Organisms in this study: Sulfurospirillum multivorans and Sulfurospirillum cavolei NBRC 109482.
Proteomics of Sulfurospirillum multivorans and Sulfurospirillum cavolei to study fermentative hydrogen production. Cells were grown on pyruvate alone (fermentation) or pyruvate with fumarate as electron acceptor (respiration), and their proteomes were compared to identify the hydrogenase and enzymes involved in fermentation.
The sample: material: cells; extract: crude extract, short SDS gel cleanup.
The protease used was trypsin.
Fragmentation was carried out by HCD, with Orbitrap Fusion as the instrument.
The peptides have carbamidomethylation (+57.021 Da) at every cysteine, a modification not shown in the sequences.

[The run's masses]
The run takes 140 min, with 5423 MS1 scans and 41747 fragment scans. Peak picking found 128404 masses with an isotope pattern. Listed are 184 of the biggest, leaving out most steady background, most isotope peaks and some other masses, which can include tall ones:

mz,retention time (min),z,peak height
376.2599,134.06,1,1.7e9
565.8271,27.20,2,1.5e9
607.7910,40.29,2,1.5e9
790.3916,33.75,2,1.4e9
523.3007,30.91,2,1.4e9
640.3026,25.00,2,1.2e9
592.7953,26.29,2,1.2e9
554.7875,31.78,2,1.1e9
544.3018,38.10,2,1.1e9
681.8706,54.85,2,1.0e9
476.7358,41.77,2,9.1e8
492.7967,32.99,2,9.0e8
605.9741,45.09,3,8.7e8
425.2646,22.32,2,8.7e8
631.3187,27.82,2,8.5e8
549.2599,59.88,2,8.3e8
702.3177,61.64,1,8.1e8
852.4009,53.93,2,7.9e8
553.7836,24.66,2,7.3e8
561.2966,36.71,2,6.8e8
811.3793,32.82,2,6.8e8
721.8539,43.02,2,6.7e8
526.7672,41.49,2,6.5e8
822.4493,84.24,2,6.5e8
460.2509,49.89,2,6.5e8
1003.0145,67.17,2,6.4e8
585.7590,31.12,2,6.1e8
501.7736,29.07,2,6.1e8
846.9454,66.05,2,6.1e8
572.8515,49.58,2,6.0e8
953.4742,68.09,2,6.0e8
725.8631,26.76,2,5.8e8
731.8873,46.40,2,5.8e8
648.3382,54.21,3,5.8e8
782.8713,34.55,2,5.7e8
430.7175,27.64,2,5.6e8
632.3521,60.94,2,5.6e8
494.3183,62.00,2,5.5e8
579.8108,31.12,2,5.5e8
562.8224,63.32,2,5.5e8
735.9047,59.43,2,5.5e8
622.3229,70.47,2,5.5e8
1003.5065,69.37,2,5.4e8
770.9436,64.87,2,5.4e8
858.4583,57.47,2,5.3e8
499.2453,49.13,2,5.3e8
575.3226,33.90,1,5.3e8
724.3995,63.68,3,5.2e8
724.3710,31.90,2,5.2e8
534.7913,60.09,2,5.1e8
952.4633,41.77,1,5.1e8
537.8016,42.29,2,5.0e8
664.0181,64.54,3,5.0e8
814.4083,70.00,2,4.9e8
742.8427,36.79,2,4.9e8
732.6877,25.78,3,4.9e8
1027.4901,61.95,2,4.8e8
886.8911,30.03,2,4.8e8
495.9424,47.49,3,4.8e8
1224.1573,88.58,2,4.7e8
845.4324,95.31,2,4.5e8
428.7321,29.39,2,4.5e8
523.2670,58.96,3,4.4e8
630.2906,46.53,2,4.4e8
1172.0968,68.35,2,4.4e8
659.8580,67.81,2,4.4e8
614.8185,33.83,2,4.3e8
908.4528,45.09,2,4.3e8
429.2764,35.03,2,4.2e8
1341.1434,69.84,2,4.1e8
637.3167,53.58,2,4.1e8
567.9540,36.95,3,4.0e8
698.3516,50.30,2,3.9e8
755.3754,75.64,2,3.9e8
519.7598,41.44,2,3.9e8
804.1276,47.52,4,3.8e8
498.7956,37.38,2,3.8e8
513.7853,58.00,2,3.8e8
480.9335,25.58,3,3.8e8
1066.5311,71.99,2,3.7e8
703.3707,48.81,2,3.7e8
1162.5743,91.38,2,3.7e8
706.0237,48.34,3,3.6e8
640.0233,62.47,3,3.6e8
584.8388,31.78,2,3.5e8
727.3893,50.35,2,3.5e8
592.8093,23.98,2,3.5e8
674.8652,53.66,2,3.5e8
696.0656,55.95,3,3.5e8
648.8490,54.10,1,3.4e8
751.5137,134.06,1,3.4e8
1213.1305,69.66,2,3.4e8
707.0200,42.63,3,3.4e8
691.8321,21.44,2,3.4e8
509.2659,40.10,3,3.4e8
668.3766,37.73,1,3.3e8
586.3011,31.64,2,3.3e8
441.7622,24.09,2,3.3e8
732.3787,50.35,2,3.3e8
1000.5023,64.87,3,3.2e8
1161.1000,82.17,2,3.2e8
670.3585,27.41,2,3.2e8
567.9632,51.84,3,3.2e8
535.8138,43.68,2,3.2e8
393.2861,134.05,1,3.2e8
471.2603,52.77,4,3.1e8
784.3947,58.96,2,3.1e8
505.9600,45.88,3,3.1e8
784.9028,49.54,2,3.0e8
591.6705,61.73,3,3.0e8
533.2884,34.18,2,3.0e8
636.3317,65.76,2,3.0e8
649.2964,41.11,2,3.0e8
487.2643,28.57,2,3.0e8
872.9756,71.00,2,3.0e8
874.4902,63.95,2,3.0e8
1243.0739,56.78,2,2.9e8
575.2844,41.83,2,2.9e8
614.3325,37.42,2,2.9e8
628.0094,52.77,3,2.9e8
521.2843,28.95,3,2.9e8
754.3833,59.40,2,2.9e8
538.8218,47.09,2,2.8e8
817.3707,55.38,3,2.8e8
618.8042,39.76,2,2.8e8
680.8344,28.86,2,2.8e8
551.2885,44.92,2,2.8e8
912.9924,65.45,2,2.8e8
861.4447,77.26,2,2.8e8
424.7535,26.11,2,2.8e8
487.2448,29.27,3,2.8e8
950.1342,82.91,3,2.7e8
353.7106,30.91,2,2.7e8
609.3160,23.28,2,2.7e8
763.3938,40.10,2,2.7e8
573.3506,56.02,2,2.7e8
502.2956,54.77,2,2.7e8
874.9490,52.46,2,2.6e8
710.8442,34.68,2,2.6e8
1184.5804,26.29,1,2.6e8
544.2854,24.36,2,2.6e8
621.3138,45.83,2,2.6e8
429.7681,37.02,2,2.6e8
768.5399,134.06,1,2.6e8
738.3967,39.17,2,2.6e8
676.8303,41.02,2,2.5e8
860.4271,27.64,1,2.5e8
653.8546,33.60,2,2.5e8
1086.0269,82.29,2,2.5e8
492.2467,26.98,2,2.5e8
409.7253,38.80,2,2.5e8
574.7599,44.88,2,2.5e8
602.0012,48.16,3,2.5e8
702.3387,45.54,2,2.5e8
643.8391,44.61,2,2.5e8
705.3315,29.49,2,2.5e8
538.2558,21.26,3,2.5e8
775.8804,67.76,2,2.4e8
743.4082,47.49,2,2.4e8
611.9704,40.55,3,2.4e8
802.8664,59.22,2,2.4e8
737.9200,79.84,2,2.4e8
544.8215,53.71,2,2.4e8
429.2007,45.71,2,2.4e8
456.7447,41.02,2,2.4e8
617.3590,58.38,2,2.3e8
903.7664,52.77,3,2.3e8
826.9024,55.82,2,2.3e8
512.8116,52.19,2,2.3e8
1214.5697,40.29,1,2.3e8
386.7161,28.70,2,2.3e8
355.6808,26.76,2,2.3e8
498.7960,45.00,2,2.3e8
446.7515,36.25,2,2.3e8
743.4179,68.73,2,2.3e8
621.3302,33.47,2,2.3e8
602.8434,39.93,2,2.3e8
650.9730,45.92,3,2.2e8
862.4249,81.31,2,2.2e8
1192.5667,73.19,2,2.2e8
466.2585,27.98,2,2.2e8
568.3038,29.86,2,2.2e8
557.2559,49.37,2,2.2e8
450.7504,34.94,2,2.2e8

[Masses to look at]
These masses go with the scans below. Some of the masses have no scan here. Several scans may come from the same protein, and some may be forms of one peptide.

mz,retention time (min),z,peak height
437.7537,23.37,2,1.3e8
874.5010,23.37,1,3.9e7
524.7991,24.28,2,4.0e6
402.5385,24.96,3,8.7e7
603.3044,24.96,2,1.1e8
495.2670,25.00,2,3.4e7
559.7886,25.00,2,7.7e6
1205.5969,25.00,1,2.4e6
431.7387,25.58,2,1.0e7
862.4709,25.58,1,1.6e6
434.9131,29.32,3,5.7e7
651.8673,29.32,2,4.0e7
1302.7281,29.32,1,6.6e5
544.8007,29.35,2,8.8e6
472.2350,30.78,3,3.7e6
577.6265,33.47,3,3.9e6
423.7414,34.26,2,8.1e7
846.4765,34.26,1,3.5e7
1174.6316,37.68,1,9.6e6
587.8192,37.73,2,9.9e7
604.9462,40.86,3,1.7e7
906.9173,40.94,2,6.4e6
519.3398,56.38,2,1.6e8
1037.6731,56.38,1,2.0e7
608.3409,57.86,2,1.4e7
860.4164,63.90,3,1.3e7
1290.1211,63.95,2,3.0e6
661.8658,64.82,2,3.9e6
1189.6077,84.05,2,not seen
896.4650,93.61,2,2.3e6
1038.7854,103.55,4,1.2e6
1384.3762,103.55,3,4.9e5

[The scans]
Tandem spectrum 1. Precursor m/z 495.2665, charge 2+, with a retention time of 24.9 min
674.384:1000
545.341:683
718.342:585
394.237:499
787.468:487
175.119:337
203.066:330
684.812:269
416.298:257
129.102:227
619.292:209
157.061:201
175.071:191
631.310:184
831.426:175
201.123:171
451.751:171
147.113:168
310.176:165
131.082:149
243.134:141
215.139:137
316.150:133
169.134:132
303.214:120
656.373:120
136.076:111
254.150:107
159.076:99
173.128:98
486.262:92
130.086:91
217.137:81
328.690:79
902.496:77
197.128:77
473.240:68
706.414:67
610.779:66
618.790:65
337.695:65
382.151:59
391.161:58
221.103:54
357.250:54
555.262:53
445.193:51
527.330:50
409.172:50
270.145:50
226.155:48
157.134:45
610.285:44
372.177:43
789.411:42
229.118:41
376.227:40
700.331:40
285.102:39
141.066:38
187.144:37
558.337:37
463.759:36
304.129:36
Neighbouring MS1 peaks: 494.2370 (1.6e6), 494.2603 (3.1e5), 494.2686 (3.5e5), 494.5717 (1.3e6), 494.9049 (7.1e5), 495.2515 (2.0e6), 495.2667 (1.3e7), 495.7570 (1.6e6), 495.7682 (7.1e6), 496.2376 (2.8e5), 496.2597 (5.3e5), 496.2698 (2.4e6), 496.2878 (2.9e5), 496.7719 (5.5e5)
Ion assignments: 175.119 y1, 303.214 y2, 416.298 y3, 545.341 y4, 674.384 y5, 337.695 y5^2, 787.468 y6, 394.237 y6^2, 902.496 y7, 451.751 y7^2, 203.066 b2, 316.150 b3, 445.193 b4, 527.330 y4-H2O, 656.373 y5-H2O, 328.690 y5-H2O^2, 175.071 a2, 486.262 prec-H2O^2, 201.123 DL-CO internal, 215.139 LE-CO internal, 229.118 DL internal, 243.134 LE internal, 372.177 LEE internal
Peptide: SDLEELKR 99%

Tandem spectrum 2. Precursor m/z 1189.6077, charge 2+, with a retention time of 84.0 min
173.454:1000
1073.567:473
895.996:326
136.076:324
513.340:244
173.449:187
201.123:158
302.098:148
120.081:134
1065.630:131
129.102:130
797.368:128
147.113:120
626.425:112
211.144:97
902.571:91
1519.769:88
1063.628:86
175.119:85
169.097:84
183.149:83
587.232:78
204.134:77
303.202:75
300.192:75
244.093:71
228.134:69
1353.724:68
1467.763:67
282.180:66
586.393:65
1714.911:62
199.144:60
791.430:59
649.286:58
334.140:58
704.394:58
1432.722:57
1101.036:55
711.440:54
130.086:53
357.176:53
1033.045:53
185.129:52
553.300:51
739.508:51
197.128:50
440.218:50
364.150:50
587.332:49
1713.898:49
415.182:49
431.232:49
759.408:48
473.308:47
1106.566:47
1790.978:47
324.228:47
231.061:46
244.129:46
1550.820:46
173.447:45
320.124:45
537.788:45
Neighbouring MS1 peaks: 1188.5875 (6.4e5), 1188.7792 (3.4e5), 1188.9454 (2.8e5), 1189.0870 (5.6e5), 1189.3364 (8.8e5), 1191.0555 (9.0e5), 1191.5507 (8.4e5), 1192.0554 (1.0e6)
Ion assignments: 147.113 y1, 473.308 y4, 586.393 y5, 1353.724 y11, 1467.763 y12, 1790.978 y15, 895.996 y15^2, 231.061 b2, 302.098 b3, 415.182 b4, 587.232 b6, 797.368 b8, 129.102 y1-H2O, 130.086 y1-NH3
Peptide: DDALGDPIINDEHCLLLNLVK selected as M+1 99%

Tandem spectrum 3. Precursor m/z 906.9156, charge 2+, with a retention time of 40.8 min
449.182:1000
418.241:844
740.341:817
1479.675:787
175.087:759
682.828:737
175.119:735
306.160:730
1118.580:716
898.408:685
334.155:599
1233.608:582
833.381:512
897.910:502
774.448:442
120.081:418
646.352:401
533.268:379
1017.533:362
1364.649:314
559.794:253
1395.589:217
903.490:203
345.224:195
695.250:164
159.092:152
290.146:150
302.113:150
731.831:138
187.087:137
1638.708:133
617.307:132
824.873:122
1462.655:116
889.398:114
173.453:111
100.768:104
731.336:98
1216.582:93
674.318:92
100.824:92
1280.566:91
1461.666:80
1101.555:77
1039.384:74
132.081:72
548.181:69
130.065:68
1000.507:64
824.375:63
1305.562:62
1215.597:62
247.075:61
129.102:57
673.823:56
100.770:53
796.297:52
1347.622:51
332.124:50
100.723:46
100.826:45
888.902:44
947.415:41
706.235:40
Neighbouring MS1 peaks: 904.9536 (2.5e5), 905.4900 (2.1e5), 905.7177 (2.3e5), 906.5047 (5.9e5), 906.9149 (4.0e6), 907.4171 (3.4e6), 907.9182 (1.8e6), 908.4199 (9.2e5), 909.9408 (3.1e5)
Ion assignments: 175.119 y1, 290.146 y2, 418.241 y3, 533.268 y4, 646.352 y5, 774.448 y6, 903.490 y7, 1017.533 y8, 1118.580 y9, 559.794 y9^2, 1233.608 y10, 617.307 y10^2, 1364.649 y11, 682.828 y11^2, 1479.675 y12, 740.341 y12^2, 833.381 y13^2, 334.155 b2, 449.182 b3, 695.250 b5, 796.297 b6, 1039.384 b8, 1280.566 b10, 1395.589 b11, 1638.708 b13, 1000.507 y8-NH3, 1101.555 y9-NH3, 1215.597 y10-H2O, 1216.582 y10-NH3, 1347.622 y11-NH3, 673.823 y11-H2O^2, 674.318 y11-NH3^2, 1461.666 y12-H2O, 1462.655 y12-NH3, 731.336 y12-H2O^2, 731.831 y12-NH3^2, 824.375 y13-H2O^2, 824.873 y13-NH3^2, 306.160 a2, 897.910 prec-H2O^2, 898.408 prec-NH3^2, 247.075 DM internal, 302.113 WD internal, 548.181 WDMD internal, 120.081 imm F, 159.092 imm W
Peptide: FWDMDTNEKLDKDR 99%

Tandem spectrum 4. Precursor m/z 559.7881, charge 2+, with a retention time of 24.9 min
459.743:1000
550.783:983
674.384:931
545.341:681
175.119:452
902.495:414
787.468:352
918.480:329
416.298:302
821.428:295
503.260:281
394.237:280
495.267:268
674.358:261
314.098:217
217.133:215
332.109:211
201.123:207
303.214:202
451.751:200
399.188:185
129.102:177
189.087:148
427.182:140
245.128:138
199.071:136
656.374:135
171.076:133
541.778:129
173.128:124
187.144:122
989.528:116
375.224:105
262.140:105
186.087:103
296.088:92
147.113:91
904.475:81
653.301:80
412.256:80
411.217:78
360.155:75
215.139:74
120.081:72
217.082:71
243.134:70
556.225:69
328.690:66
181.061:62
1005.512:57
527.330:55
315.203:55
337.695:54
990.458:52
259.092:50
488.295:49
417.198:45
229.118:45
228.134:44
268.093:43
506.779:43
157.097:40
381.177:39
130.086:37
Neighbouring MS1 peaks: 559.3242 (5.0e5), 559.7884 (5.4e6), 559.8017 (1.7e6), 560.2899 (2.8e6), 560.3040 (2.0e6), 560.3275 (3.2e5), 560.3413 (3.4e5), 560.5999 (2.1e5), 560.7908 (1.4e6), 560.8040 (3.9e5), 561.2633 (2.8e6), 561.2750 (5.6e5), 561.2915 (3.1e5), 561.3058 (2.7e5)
Against scan 1, this peptide measures about 129.04 Da heavier. The two peak together, so the shorter may have broken off the longer in the ion source. Shared peaks include scan 1's y3, y4, y5, y5^2, y6, y6^2, y7 and y7^2. Shifted by that mass: scan 1's b2 to 332.109 (b3 here).
Ion assignments: 175.119 y1, 303.214 y2, 416.298 y3, 545.341 y4, 674.384 y5, 337.695 y5^2, 787.468 y6, 394.237 y6^2, 902.495 y7, 451.751 y7^2, 989.528 y8, 495.267 y8^2, 217.082 b2, 332.109 b3, 527.330 y4-H2O, 656.374 y5-H2O, 328.690 y5-H2O^2, 199.071 b2-H2O, 314.098 b3-H2O, 427.182 b4-H2O, 556.225 b5-H2O, 189.087 a2, 550.783 prec-H2O^2, 201.123 DL-CO internal, 215.139 LE-CO internal, 229.118 DL internal, 243.134 LE internal, 259.092 EE internal
Peptide: ESDLEELKR 99%

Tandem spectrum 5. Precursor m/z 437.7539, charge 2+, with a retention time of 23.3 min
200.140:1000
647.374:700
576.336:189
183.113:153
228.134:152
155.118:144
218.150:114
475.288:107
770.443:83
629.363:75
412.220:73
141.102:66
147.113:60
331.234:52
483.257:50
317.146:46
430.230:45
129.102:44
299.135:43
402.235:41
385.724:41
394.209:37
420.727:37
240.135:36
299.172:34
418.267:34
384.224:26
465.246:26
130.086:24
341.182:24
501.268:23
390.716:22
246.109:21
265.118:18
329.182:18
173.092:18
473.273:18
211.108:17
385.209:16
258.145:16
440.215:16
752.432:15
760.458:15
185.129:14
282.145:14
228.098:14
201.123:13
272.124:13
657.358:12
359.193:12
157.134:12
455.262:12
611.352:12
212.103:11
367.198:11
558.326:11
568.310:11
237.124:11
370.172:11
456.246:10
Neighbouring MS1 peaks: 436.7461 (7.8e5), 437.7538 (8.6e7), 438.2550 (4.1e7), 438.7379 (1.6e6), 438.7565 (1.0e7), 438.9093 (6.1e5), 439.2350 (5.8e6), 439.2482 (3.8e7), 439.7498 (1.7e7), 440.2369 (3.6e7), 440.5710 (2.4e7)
Ion assignments: 147.113 y1, 218.150 y2, 331.234 y3, 418.267 y4, 475.288 y5, 576.336 y6, 647.374 y7, 760.458 y8, 228.134 b2, 299.172 b3, 657.358 b7, 129.102 y1-H2O, 130.086 y1-NH3, 201.123 y2-NH3, 558.326 y6-H2O, 629.363 y7-H2O, 211.108 b2-NH3, 282.145 b3-NH3, 440.215 b5-NH3, 200.140 a2, 157.134 IA-CO internal, 173.092 AT internal, 185.129 IA internal, 228.098 TGS-H2O internal, 240.135 GSL-H2O internal, 246.109 TGS internal, 258.145 GSL internal, 317.146 ATGS internal, 329.182 GSLA internal, 359.193 TGSL internal
Peptide: NIATGSLAK 99%

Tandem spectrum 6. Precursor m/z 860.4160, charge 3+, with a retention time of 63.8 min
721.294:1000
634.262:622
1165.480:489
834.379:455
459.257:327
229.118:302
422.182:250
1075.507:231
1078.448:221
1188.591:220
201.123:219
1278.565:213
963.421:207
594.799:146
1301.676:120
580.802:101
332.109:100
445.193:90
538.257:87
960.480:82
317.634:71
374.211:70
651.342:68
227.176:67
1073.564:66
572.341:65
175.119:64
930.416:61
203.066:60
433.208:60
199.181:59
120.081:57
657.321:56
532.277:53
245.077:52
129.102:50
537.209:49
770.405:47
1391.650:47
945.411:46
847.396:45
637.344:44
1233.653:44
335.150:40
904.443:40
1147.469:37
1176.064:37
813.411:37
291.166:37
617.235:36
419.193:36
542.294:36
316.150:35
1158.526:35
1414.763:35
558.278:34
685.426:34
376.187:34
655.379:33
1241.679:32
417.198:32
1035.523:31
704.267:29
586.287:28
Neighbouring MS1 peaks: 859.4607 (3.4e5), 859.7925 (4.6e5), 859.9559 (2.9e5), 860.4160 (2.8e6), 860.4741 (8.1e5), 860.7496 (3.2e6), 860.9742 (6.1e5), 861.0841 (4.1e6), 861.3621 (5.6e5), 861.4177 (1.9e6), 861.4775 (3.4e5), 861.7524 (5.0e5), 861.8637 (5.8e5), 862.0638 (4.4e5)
Ion assignments: 175.119 y1, 335.150 y2, 422.182 y3, 537.209 y4, 634.262 y5, 317.634 y5^2, 721.294 y6, 834.379 y7, 963.421 y8, 1078.448 y9, 1165.480 y10, 1278.565 y11, 1391.650 y12, 1176.064 y21^2, 229.118 b2, 376.187 b3, 433.208 b4, 532.277 b5, 904.443 b8, 1075.507 b10, 538.257 b10^2, 1188.591 b11, 594.799 b11^2, 1301.676 b12, 651.342 b12^2, 1414.763 b13, 617.235 y5-NH3, 704.267 y6-NH3, 945.411 y8-H2O, 1147.469 y10-H2O, 586.287 b11-NH3^2, 201.123 a2, 199.181 IL-CO internal, 203.066 SD internal, 227.176 IL internal, 245.077 DE internal, 316.150 LSD internal, 332.109 SDE internal, 419.193 FGVD internal, 445.193 LSDE internal, 120.081 imm F
Peptide: VEFGVDKEGNILLSDEISPDSCR 99%

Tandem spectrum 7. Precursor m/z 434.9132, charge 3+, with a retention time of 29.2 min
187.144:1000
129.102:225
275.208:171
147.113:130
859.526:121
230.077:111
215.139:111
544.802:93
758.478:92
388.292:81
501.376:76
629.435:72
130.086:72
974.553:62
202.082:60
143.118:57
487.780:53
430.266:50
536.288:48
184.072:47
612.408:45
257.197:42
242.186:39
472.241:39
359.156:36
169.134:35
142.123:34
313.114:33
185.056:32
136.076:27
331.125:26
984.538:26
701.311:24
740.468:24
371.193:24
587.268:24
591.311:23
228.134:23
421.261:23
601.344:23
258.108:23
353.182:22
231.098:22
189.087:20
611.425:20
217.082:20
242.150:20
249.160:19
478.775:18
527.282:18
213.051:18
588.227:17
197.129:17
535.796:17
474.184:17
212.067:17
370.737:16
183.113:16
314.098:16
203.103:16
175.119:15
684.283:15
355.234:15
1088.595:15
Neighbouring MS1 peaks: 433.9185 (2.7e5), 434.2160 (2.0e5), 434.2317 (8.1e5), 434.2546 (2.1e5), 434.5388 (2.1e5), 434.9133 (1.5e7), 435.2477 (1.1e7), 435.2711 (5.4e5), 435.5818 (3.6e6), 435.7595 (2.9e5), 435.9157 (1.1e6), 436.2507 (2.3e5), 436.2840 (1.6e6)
Ion assignments: 147.113 y1, 275.208 y2, 388.292 y3, 501.376 y4, 629.435 y5, 758.478 y6, 859.526 y7, 430.266 y7^2, 974.553 y8, 487.780 y8^2, 1088.595 y9, 544.802 y9^2, 601.344 y10^2, 215.139 b2, 129.102 y1-H2O, 130.086 y1-NH3, 257.197 y2-H2O, 612.408 y5-NH3, 740.468 y6-H2O, 370.737 y6-H2O^2, 421.261 y7-H2O^2, 478.775 y8-H2O^2, 535.796 y9-H2O^2, 536.288 y9-NH3^2, 197.129 b2-H2O, 187.144 a2, 189.087 DT-CO internal, 202.082 ND-CO internal, 203.103 TE-CO internal, 217.082 DT internal, 228.134 LN internal, 230.077 ND internal, 231.098 TE internal, 242.150 QL internal, 242.186 IK internal, 258.108 EQ internal, 313.114 NDT-H2O internal, 331.125 NDT internal, 353.182 EQL-H2O internal, 355.234 QLI internal, 359.156 TEQ internal, 371.193 EQL internal, 472.241 TEQL internal, 474.184 DTEQ internal
Peptide: TLNDTEQLIKK 99%

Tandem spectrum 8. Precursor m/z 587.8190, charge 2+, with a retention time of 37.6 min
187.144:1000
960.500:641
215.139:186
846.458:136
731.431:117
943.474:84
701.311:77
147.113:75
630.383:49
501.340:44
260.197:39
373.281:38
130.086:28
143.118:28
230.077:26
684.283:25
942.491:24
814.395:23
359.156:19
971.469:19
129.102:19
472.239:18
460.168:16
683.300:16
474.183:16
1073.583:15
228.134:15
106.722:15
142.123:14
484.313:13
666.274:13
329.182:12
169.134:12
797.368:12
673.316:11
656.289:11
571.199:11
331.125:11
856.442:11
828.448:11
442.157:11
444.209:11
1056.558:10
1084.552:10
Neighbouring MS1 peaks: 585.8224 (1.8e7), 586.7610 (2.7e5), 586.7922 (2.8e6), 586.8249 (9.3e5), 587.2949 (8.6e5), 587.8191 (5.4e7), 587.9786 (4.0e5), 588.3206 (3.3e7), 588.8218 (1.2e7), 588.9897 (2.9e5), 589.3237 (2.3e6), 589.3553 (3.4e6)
Compared with scan 7, the neutral mass is about 128.09 Da lighter. Shared peaks include that scan's b2 and y1. Moved by the same mass: that scan's y3 to 260.197 (y2 here), y4 to 373.281 (y3 here), y5 to 501.340 (y4 here), y6 to 630.383 (y5 here), y7 to 731.431 (y6 here).
Ion assignments: 147.113 y1, 260.197 y2, 373.281 y3, 501.340 y4, 630.383 y5, 731.431 y6, 846.458 y7, 960.500 y8, 1073.583 y9, 215.139 b2, 329.182 b3, 444.209 b4, 129.102 y1-H2O, 130.086 y1-NH3, 484.313 y4-NH3, 828.448 y7-H2O, 942.491 y8-H2O, 943.474 y8-NH3, 472.239 y8-NH3^2, 1056.558 y9-NH3, 656.289 b6-H2O, 187.144 a2, 228.134 LN internal, 230.077 ND internal, 331.125 NDT internal, 359.156 TEQ internal, 460.168 NDTE internal, 474.183 DTEQ internal
Peptide: TLNDTEQLIK 99%

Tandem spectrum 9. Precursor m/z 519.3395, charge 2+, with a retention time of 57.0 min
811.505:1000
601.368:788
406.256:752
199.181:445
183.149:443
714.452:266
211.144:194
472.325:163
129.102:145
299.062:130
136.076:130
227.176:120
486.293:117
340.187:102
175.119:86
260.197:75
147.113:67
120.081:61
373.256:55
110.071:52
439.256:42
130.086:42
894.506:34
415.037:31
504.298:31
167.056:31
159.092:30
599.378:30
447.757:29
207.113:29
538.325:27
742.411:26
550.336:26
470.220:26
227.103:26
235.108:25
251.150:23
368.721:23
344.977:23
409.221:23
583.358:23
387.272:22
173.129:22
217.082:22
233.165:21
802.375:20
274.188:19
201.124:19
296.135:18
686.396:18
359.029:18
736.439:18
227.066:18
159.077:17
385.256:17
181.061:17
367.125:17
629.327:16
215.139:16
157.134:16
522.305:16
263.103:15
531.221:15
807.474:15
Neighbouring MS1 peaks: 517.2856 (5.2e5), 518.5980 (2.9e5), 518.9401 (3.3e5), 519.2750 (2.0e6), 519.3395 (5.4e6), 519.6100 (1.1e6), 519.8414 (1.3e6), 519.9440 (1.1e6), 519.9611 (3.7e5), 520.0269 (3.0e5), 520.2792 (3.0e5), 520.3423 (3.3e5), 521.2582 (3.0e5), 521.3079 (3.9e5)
Ion assignments: 175.119 y1, 274.188 y2, 373.256 y3, 472.325 y4, 601.368 y5, 714.452 y6, 811.505 y7, 406.256 y7^2, 227.176 b2, 583.358 y5-H2O, 199.181 a2, 183.149 IP-CO internal, 211.144 IP internal, 340.187 PIE internal, 439.256 PIEV internal, 538.325 PIEVV internal
Peptide: IIPIEVVVR 99%

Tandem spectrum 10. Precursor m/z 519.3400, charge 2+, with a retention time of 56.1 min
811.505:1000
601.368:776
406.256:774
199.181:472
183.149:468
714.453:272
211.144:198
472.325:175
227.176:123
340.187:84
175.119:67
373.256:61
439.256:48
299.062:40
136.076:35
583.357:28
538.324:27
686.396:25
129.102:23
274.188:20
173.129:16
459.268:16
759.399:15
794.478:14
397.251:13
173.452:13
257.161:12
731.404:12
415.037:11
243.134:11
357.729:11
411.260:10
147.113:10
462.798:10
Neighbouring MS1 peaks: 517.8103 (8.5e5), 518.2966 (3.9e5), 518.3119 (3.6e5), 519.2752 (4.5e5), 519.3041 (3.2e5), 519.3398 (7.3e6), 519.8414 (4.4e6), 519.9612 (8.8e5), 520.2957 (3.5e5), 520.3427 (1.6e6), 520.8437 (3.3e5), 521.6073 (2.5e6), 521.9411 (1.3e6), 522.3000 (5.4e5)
The same precursor as scan 9. Shared peaks include scan 9's y1, y2, y3, y4, y5, y6, y7 and y7^2.
Ion assignments: 175.119 y1, 274.188 y2, 373.256 y3, 472.325 y4, 601.368 y5, 714.453 y6, 357.729 y6^2, 811.505 y7, 406.256 y7^2, 462.798 y8^2, 227.176 b2, 257.161 y2-NH3, 583.357 y5-H2O, 794.478 y7-NH3, 397.251 y7-H2O^2, 199.181 a2, 183.149 IP-CO internal, 211.144 IP internal, 243.134 IE internal, 340.187 PIE internal, 439.256 PIEV internal, 538.324 PIEVV internal
Peptide: IIPIEVVVR 99%

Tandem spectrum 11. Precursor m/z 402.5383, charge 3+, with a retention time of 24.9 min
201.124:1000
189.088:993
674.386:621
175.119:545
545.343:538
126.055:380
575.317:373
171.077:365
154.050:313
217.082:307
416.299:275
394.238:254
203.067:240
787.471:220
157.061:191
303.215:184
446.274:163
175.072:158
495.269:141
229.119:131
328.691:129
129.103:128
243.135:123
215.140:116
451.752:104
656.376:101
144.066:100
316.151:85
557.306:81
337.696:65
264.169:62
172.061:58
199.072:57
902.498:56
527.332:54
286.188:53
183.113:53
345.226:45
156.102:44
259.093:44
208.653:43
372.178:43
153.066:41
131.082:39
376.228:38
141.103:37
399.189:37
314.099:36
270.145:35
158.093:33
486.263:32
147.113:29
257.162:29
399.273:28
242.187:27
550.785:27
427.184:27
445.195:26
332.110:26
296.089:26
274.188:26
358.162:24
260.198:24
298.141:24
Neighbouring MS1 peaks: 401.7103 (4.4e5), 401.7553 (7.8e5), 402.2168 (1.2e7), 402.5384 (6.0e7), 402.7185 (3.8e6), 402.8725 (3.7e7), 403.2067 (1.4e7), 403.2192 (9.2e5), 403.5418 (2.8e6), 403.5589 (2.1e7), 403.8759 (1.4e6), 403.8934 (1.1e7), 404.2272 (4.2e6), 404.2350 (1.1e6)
Relative to scan 4, the neutral mass is about 87.03 Da heavier. Shared peaks include scan 4's y4, y5, y5^2, y6, y6^2, y7, y7^2 and y8^2.
Ion assignments: 175.119 y1, 303.215 y2, 416.299 y3, 208.653 y3^2, 545.343 y4, 674.386 y5, 337.696 y5^2, 787.471 y6, 394.238 y6^2, 902.498 y7, 451.752 y7^2, 495.269 y8^2, 217.082 b2, 158.093 y1-NH3, 286.188 y2-NH3, 399.273 y3-NH3, 527.332 y4-H2O, 264.169 y4-H2O^2, 656.376 y5-H2O, 328.691 y5-H2O^2, 486.263 y8-H2O^2, 550.785 y9-H2O^2, 199.072 b2-H2O, 189.088 a2, 175.072 SD-CO internal, 201.124 DL-CO internal, 203.067 SD internal, 215.140 LE-CO internal, 229.119 DL internal, 242.187 LK internal, 243.135 LE internal, 259.093 EE internal, 298.141 SDL-H2O internal, 314.099 ESD-H2O internal, 316.151 SDL internal, 332.110 ESD internal, 358.162 DLE internal, 372.178 LEE internal, 445.195 ESDL internal
Peptide: SESDLEELKR 99%

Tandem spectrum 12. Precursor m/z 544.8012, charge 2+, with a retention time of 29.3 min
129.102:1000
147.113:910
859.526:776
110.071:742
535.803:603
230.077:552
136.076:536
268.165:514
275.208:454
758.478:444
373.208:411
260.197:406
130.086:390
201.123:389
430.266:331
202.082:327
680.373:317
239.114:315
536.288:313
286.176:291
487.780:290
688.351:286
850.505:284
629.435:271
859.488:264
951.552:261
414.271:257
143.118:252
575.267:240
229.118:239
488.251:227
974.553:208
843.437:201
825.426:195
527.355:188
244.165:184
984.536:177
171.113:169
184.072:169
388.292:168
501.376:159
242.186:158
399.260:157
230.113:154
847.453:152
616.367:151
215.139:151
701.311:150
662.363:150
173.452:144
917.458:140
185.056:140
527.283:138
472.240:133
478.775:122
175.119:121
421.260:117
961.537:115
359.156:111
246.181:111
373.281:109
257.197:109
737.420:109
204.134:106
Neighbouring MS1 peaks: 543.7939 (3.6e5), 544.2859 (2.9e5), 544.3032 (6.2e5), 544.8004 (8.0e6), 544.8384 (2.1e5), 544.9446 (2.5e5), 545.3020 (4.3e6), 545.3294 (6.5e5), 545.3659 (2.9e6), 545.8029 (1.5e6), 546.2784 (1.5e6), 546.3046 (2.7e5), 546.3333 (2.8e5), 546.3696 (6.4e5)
Against scan 7, the neutral mass is about 214.13 Da lighter. The two peak together, so the shorter may have broken off the longer in the ion source. Recurring here: that scan's y3, y4, y5, y6, y7, y7^2, y8 and y8^2.
Ion assignments: 147.113 y1, 275.208 y2, 388.292 y3, 501.376 y4, 629.435 y5, 758.478 y6, 859.526 y7, 430.266 y7^2, 974.553 y8, 487.780 y8^2, 230.077 b2, 701.311 b6, 129.102 y1-H2O, 130.086 y1-NH3, 257.197 y2-H2O, 421.260 y7-H2O^2, 478.775 y8-H2O^2, 202.082 a2, 536.288 prec-NH3^2, 359.156 TEQ internal, 472.240 TEQL internal
Peptide: NDTEQLIKK 99%

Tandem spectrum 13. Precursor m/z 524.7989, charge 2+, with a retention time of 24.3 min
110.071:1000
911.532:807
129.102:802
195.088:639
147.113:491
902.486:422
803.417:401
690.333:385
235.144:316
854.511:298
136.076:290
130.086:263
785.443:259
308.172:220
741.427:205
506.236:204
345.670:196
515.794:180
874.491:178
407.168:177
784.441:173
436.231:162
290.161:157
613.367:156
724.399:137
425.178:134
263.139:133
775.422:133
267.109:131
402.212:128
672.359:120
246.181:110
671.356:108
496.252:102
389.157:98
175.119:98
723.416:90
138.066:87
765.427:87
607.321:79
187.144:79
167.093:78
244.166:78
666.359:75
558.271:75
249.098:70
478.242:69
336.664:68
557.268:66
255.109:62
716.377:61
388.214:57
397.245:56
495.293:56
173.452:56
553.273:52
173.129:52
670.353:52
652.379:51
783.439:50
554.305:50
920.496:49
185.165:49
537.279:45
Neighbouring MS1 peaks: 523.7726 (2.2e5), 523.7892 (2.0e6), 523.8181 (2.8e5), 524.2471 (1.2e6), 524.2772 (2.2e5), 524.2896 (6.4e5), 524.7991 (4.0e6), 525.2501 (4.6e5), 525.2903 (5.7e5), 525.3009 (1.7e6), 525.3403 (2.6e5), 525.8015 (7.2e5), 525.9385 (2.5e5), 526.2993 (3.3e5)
Ion assignments: 147.113 y1, 246.181 y2, 613.367 y5, 741.427 y6, 854.511 y7, 911.532 y8, 195.088 b2, 308.172 b3, 436.231 b4, 537.279 b5, 690.333 b6, 345.670 b6^2, 803.417 b7, 402.212 b7^2, 902.486 b8, 129.102 y1-H2O, 130.086 y1-NH3, 495.293 y4-NH3, 723.416 y6-H2O, 724.399 y6-NH3, 290.161 b3-H2O, 336.664 b6-H2O^2, 167.093 a2, 775.422 a7, 874.491 a8, 515.794 prec-H2O^2, 255.109 TH(ox) internal, 496.252 IQTH(ox) internal, 110.071 imm H
Peptide: HGIQTH(ox)LVK 75%

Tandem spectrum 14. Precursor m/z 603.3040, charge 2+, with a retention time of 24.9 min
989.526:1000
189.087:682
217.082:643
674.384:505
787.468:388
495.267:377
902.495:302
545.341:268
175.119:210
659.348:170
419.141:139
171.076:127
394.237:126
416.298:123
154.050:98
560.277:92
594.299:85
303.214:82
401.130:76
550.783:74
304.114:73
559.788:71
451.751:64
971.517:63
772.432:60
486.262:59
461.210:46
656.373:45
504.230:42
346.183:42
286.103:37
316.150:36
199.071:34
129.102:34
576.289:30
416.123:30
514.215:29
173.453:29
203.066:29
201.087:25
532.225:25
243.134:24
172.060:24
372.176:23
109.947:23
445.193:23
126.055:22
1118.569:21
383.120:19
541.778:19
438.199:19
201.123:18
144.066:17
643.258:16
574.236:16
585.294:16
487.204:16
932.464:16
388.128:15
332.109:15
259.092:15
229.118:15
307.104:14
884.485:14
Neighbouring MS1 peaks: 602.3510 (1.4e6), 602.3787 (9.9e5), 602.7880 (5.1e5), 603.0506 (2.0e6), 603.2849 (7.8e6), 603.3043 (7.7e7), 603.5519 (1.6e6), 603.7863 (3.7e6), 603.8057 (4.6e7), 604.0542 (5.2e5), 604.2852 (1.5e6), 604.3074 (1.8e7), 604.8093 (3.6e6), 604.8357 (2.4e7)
Same neutral mass as scan 11, at another charge and at about the same time. The peaks in common include that scan's y3, y4, y5, y6, y6^2, y7, y7^2 and y8^2.
Ion assignments: 175.119 y1, 303.214 y2, 416.298 y3, 545.341 y4, 674.384 y5, 787.468 y6, 394.237 y6^2, 902.495 y7, 451.751 y7^2, 989.526 y8, 495.267 y8^2, 1118.569 y9, 559.788 y9^2, 217.082 b2, 304.114 b3, 419.141 b4, 532.225 b5, 656.373 y5-H2O, 884.485 y7-H2O, 971.517 y8-H2O, 486.262 y8-H2O^2, 550.783 y9-H2O^2, 199.071 b2-H2O, 286.103 b3-H2O, 401.130 b4-H2O, 514.215 b5-H2O, 643.258 b6-H2O, 189.087 a2, 504.230 a5, 594.299 prec-H2O^2, 201.123 DL-CO internal, 203.066 SD internal, 229.118 DL internal, 243.134 LE internal, 259.092 EE internal, 316.150 SDL internal, 332.109 ESD internal, 372.176 LEE internal, 445.193 ESDL internal, 487.204 DLEE internal
Peptide: SESDLEELKR 99%

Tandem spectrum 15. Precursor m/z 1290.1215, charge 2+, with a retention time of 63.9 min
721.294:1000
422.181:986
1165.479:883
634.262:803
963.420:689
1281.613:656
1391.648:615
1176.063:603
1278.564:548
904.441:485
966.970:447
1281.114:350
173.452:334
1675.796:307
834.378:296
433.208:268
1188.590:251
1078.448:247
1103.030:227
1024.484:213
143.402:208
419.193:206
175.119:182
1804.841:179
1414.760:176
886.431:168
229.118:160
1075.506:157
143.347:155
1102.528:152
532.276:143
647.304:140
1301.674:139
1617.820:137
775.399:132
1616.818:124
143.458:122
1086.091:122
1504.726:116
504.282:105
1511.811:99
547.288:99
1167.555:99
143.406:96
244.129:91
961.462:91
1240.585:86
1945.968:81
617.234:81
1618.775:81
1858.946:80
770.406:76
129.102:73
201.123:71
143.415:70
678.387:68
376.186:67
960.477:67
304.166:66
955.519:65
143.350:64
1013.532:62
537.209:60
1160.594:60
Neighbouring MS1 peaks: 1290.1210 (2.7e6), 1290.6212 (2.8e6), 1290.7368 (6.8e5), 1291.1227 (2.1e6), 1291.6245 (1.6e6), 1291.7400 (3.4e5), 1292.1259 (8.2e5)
The same neutral mass as scan 6, at another charge and at about the same time. The peaks in common include that scan's y6, y7, y8, y9, y10, y11, y12 and y21^2.
Ion assignments: 175.119 y1, 422.181 y3, 537.209 y4, 634.262 y5, 721.294 y6, 834.378 y7, 963.420 y8, 1078.448 y9, 1165.479 y10, 1278.564 y11, 1391.648 y12, 1504.726 y13, 1618.775 y14, 1675.796 y15, 1804.841 y16, 966.970 y17^2, 1024.484 y18^2, 1102.528 y20^2, 1176.063 y21^2, 1240.585 y22^2, 229.118 b2, 376.186 b3, 433.208 b4, 532.276 b5, 647.304 b6, 775.399 b7, 904.441 b8, 961.462 b9, 1075.506 b10, 1188.590 b11, 1301.674 b12, 1414.760 b13, 1616.818 b15, 1858.946 b17, 1945.968 b18, 617.234 y5-NH3, 1167.555 y21-NH3^2, 886.431 b8-H2O, 201.123 a2, 504.282 a5, 1160.594 a11, 1281.114 prec-H2O^2, 1281.613 prec-NH3^2, 244.129 DK internal, 304.166 FGV internal, 419.193 FGVD internal, 1103.030 y20^2+i, 1617.820 b15+i
Peptide: VEFGVDKEGNILLSDEISPDSCR 99%

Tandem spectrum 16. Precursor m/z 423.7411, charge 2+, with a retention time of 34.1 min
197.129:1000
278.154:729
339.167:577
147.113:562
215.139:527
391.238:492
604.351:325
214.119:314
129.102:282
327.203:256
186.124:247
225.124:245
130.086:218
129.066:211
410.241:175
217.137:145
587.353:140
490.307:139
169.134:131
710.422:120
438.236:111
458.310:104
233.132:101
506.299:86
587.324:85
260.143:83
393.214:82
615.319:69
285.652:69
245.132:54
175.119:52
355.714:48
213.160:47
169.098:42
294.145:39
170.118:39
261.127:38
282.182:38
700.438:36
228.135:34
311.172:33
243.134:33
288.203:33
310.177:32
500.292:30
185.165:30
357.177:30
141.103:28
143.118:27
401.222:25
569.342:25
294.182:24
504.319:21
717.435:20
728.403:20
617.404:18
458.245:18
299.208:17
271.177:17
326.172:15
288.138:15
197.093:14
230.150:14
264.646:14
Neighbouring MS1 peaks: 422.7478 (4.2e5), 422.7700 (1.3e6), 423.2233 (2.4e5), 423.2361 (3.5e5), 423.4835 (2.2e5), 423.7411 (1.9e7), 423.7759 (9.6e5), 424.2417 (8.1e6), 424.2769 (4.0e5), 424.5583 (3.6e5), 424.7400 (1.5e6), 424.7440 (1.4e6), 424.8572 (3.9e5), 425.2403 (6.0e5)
Ion assignments: 147.113 y1, 278.154 y2, 391.238 y3, 490.307 y4, 604.351 y5, 717.435 y6, 243.134 b2, 357.177 b3, 129.102 y1-H2O, 130.086 y1-NH3, 260.143 y2-H2O, 261.127 y2-NH3, 587.324 y5-NH3, 225.124 b2-H2O, 339.167 b3-H2O, 438.236 b4-H2O, 215.139 a2, 185.165 VI-CO internal, 186.124 NV-CO internal, 213.160 VI internal, 214.119 NV internal, 217.137 IM-CO internal, 228.135 IN internal, 245.132 IM internal, 327.203 INV internal, 458.245 NVIM internal
Peptide: EINVIMK 99%

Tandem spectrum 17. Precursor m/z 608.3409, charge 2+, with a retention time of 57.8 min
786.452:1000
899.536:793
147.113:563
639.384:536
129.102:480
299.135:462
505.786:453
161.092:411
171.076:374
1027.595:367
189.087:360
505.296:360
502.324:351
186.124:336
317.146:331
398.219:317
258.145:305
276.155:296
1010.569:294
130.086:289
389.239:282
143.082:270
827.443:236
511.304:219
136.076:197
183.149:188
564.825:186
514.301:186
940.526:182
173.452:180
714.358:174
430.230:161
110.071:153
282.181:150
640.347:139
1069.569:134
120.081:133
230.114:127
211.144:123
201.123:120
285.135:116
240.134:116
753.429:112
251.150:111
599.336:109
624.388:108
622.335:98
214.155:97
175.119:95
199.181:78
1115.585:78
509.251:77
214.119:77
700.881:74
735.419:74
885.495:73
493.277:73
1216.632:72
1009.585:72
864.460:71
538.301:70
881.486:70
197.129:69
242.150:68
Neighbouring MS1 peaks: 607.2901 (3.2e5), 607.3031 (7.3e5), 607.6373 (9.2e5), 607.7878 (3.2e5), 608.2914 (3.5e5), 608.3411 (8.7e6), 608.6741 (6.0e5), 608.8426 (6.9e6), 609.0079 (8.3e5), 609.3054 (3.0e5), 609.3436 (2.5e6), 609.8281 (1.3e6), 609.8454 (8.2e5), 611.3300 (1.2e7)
Ion assignments: 147.113 y1, 276.155 y2, 389.239 y3, 502.324 y4, 639.384 y5, 786.452 y6, 899.536 y7, 1027.595 y8, 514.301 y8^2, 564.825 y9^2, 189.087 b2, 317.146 b3, 430.230 b4, 714.358 b6, 827.443 b7, 940.526 b8, 1069.569 b9, 129.102 y1-H2O, 130.086 y1-NH3, 258.145 y2-H2O, 1009.585 y8-H2O, 1010.569 y8-NH3, 505.296 y8-H2O^2, 505.786 y8-NH3^2, 171.076 b2-H2O, 299.135 b3-H2O, 161.092 a2, 599.336 prec-H2O^2, 214.155 QL-CO internal, 230.114 TQ internal, 242.150 QL internal, 251.150 HL internal, 285.135 FH internal, 398.219 LFH internal, 493.277 HLLE internal, 511.304 LFHL internal, 110.071 imm H, 120.081 imm F
Peptide: STQLFHLLEK 99%

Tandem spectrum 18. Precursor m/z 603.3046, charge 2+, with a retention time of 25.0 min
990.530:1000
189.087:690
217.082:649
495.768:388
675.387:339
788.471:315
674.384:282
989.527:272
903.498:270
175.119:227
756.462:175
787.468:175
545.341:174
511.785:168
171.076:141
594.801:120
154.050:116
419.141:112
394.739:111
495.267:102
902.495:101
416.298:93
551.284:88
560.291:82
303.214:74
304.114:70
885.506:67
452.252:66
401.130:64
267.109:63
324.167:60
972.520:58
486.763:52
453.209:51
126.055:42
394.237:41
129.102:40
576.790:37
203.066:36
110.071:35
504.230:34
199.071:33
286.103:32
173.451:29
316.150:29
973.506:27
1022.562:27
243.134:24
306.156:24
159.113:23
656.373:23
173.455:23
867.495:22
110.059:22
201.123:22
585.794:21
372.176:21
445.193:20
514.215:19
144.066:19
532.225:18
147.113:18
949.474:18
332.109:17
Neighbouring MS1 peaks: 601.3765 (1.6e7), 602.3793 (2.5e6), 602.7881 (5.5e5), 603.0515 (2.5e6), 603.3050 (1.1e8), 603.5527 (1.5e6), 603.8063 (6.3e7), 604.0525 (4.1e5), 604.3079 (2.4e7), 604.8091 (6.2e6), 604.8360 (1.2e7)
The same precursor as scan 14 and at about the same time. The peaks in common include that scan's y3, y4, y5, y6, y6^2, y7, y8 and y8^2.
Ion assignments: 175.119 y1, 303.214 y2, 416.298 y3, 545.341 y4, 674.384 y5, 787.468 y6, 394.237 y6^2, 902.495 y7, 989.527 y8, 495.267 y8^2, 217.082 b2, 304.114 b3, 419.141 b4, 532.225 b5, 656.373 y5-H2O, 199.071 b2-H2O, 286.103 b3-H2O, 401.130 b4-H2O, 514.215 b5-H2O, 189.087 a2, 504.230 a5, 203.066 SD internal, 243.134 LE internal, 316.150 SDL internal, 332.109 ESD internal, 372.176 LEE internal, 445.193 ESDL internal
Peptide: SESDLEELKR 99%

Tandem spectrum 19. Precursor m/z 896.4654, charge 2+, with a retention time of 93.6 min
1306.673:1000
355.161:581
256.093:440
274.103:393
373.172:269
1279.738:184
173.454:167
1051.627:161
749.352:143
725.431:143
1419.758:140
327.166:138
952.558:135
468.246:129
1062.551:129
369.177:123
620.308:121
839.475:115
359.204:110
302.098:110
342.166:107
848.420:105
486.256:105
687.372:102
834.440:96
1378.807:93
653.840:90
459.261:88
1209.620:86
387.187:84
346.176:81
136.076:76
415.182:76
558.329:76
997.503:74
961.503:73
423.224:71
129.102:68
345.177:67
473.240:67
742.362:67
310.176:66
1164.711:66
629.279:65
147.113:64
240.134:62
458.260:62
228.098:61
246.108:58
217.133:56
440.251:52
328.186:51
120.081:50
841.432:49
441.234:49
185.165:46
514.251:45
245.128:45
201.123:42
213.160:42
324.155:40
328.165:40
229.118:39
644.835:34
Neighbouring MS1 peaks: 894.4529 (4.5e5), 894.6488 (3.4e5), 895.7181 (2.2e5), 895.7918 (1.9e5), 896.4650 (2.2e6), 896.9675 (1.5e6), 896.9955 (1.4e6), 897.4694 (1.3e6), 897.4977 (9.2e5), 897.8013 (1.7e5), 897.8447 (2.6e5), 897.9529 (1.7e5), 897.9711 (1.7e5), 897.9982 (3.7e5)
Ion assignments: 147.113 y1, 310.176 y2, 473.240 y3, 620.308 y4, 749.352 y5, 848.420 y6, 961.503 y7, 1062.551 y8, 1209.620 y9, 1306.673 y10, 653.840 y10^2, 1419.758 y11, 274.103 b3, 373.172 b4, 486.256 b5, 129.102 y1-H2O, 644.835 y10-H2O^2, 256.093 b3-H2O, 355.161 b4-H2O, 468.246 b5-H2O, 246.108 a3, 345.177 a4, 458.260 a5, 185.165 VL-CO internal, 201.123 TV internal, 213.160 VL internal, 217.133 PF-CO internal, 229.118 VE internal, 245.128 PF internal, 328.165 PFT-H2O internal, 346.176 PFT internal, 459.261 LPFT internal, 558.329 PFTLV internal, 687.372 PFTLVE internal, 120.081 imm F, 136.076 imm Y
Peptide: DGTVLPFTLVEFYYK 99%

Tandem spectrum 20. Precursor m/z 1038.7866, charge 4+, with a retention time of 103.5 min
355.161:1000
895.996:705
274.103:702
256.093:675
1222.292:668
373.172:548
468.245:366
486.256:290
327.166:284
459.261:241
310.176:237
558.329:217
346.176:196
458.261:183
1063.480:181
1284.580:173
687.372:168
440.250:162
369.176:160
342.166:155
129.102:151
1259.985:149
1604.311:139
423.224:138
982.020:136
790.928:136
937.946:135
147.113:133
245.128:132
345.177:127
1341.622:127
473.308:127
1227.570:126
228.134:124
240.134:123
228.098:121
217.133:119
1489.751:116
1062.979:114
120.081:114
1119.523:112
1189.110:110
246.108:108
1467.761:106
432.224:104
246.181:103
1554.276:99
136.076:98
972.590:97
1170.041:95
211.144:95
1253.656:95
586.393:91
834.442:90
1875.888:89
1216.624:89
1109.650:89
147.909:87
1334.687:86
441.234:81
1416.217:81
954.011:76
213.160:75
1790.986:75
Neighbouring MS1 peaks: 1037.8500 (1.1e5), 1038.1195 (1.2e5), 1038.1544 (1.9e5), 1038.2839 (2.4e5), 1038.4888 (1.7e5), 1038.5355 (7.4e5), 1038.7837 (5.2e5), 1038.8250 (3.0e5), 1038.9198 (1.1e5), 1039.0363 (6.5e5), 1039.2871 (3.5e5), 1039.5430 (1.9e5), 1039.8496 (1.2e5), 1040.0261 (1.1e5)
Ion assignments: 147.113 y1, 246.181 y2, 473.308 y4, 586.393 y5, 972.590 y8, 1109.650 y9, 1467.761 y12, 790.928 y13^2, 1790.986 y15, 895.996 y15^2, 982.020 y17^2, 1189.110 y21^2, 1334.687 y23^2, 1416.217 y24^2, 1489.751 y25^2, 1554.276 y26^2, 1222.292 y31^3, 1259.985 y32^3, 274.103 b3, 373.172 b4, 486.256 b5, 129.102 y1-H2O, 256.093 b3-H2O, 355.161 b4-H2O, 468.245 b5-H2O, 246.108 a3, 345.177 a4, 458.261 a5, 211.144 LP internal, 213.160 VL internal, 217.133 PF-CO internal, 228.134 IN internal, 245.128 PF internal, 346.176 PFT internal, 459.261 LPFT internal, 558.329 PFTLV internal, 687.372 PFTLVE internal, 120.081 imm F, 136.076 imm Y
Peptide: DGTVLPFTLVEFYYKDDALGDPIINDEHCLLLNLVK selected as M+2 99%

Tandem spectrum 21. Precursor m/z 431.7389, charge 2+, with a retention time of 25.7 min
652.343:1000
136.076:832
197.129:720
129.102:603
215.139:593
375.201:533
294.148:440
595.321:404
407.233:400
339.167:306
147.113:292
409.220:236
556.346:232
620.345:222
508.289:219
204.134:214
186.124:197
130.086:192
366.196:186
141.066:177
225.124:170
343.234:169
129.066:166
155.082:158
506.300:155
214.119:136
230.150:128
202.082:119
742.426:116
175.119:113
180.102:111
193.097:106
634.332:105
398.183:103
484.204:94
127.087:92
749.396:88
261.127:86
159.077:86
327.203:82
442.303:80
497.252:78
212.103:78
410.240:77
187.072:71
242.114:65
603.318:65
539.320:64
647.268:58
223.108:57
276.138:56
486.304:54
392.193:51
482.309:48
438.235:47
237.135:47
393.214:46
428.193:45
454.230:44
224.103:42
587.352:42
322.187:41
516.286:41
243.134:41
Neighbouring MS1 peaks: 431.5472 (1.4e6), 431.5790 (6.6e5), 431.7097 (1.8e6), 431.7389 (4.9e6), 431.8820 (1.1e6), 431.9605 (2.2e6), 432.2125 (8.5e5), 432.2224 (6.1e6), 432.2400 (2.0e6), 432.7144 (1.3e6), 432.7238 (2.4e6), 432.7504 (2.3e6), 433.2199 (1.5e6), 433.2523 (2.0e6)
Relative to scan 16, this peptide measures about 16.00 Da heavier. Recurring here: scan 16's b2 and y1. Shifted by that mass: that scan's y2 to 294.148, y3 to 407.233, y4 to 506.300, y5 to 620.345.
Ion assignments: 147.113 y1, 294.148 y2, 407.233 y3, 506.300 y4, 620.345 y5, 243.134 b2, 129.102 y1-H2O, 130.086 y1-NH3, 230.150 y2-CH4SO, 276.138 y2-H2O, 343.234 y3-CH4SO, 442.303 y4-CH4SO, 556.346 y5-CH4SO, 603.318 y5-NH3, 225.124 b2-H2O, 339.167 b3-H2O, 438.235 b4-H2O, 215.139 a2, 327.203 INV internal
Peptide: EINVIM(ox)K 99%
Probable second peptide in the scan: GGPGSVSFR (2+), giving 175.119 y1, 212.103 b3, 322.187 y2, 409.220 y3, 508.289 y4, 595.321 y5, 652.343 y6, 749.396 y7

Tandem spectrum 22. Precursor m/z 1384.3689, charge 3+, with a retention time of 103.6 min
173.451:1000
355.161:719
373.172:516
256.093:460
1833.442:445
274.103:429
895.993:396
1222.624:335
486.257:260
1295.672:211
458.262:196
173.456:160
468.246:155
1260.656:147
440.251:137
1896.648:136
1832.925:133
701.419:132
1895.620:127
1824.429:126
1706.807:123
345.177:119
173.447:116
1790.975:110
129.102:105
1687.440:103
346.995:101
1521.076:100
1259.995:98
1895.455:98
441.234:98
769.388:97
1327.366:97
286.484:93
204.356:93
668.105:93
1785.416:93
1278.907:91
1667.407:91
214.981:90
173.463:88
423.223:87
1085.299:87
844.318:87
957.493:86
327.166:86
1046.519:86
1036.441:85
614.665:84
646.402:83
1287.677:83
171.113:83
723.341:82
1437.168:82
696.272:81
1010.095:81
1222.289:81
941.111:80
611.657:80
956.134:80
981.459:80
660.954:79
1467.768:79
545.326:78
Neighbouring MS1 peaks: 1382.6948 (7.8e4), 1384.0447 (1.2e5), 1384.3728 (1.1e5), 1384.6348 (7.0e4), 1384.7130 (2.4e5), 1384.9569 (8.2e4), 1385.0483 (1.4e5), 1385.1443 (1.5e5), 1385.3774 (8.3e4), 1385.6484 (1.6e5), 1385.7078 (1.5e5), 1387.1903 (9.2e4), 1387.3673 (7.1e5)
Ion assignments: 1467.768 y12, 1790.975 y15, 895.993 y15^2, 1832.925 y31^2, 274.103 b3, 373.172 b4, 486.257 b5, 129.102 y1-H2O, 1824.429 y31-NH3^2, 256.093 b3-H2O, 355.161 b4-H2O, 468.246 b5-H2O, 345.177 a4, 458.262 a5, 1833.442 y31^2+i
Peptide: DGTVLPFTLVEFYYKDDALGDPIINDEHCLLLNLVK selected as M+1 60%

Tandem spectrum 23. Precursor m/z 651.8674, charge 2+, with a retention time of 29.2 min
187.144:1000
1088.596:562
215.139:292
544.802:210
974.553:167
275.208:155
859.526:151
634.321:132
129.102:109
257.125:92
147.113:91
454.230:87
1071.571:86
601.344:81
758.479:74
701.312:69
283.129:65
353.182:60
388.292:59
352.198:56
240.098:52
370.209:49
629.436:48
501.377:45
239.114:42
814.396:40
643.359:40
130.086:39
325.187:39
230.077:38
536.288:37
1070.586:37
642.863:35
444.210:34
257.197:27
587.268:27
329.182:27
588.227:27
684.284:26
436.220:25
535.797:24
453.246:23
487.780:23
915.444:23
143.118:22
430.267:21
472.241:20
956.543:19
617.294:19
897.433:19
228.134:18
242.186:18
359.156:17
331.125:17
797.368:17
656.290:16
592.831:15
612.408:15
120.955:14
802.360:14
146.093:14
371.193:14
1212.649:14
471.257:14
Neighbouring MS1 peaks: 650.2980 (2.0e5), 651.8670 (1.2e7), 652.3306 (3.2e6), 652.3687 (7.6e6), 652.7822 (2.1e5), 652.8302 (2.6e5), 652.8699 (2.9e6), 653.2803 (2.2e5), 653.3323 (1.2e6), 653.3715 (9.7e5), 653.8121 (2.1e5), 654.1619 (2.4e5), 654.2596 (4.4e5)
Same neutral mass as scan 7, at another charge and at about the same time. The peaks in common include that scan's y6, y7, y7^2, y8, y8^2, y9, y9^2 and y10^2.
Ion assignments: 147.113 y1, 275.208 y2, 388.292 y3, 501.377 y4, 629.436 y5, 758.479 y6, 859.526 y7, 430.267 y7^2, 974.553 y8, 487.780 y8^2, 1088.596 y9, 544.802 y9^2, 601.344 y10^2, 215.139 b2, 329.182 b3, 444.210 b4, 802.360 b7, 915.444 b8, 129.102 y1-H2O, 130.086 y1-NH3, 257.197 y2-H2O, 612.408 y5-NH3, 956.543 y8-H2O, 1070.586 y9-H2O, 1071.571 y9-NH3, 535.797 y9-H2O^2, 536.288 y9-NH3^2, 592.831 y10-NH3^2, 656.290 b6-H2O, 897.433 b8-H2O, 187.144 a2, 642.863 prec-H2O^2, 643.359 prec-NH3^2, 228.134 LN internal, 230.077 ND internal, 242.186 IK internal, 331.125 NDT internal, 353.182 EQL-H2O internal, 359.156 TEQ internal, 371.193 EQL internal, 472.241 TEQL internal
Peptide: TLNDTEQLIKK 99%

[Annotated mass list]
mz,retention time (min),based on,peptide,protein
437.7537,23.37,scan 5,NIATGSLAK,purC
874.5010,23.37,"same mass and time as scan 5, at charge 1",NIATGSLAK,purC
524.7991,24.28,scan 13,HGIQTH(ox)LVK (uncertain),"purC, if the peptide is right"
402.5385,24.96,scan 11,SESDLEELKR,purC
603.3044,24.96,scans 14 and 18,SESDLEELKR,purC
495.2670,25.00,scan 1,SDLEELKR,purC
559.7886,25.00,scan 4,ESDLEELKR,purC
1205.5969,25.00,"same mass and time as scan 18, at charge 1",SESDLEELKR,purC
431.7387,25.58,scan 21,EINVIM(ox)K,purC
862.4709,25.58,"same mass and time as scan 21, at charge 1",EINVIM(ox)K,purC
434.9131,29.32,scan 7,TLNDTEQLIKK,purC
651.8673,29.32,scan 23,TLNDTEQLIKK,purC
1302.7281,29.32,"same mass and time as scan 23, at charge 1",TLNDTEQLIKK,purC
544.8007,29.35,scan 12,NDTEQLIKK,purC
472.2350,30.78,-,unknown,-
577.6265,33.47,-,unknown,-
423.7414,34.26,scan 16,EINVIMK,purC
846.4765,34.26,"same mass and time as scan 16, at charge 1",EINVIMK,purC
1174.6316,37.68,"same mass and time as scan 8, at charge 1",TLNDTEQLIK,purC
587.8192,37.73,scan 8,TLNDTEQLIK,purC
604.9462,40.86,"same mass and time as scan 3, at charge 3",FWDMDTNEKLDKDR,purC
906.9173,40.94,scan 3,FWDMDTNEKLDKDR,purC
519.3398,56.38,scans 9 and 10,IIPIEVVVR,purC
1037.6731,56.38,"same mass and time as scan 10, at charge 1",IIPIEVVVR,purC
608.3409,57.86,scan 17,STQLFHLLEK,purC
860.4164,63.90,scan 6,VEFGVDKEGNILLSDEISPDSCR,purC
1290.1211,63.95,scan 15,VEFGVDKEGNILLSDEISPDSCR,purC
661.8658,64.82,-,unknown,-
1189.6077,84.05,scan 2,DDALGDPIINDEHCLLLNLVK selected as M+1,purC
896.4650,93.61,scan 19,DGTVLPFTLVEFYYK,purC
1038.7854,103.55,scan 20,DGTVLPFTLVEFYYKDDALGDPIINDEHCLLLNLVK selected as M+2,purC
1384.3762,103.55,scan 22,DGTVLPFTLVEFYYKDDALGDPIINDEHCLLLNLVK selected as M+1 (uncertain),"purC, if the peptide is right"

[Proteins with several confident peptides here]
- Scans 1, 2, 3, 4, 5, 6, 7, 8, 9, 10, 11, 12, 14, 15, 16, 17, 18, 19, 20, 21 and 23: 15 peptides of Phosphoribosylaminoimidazole-succinocarboxamide synthase (purC, A0AA86AMZ5). These scans cover residues 54-63, 73-83, 86-103, 109-154, 158-164 and 179-215 of its 237 residues. Scans 13 and 22 may belong here too.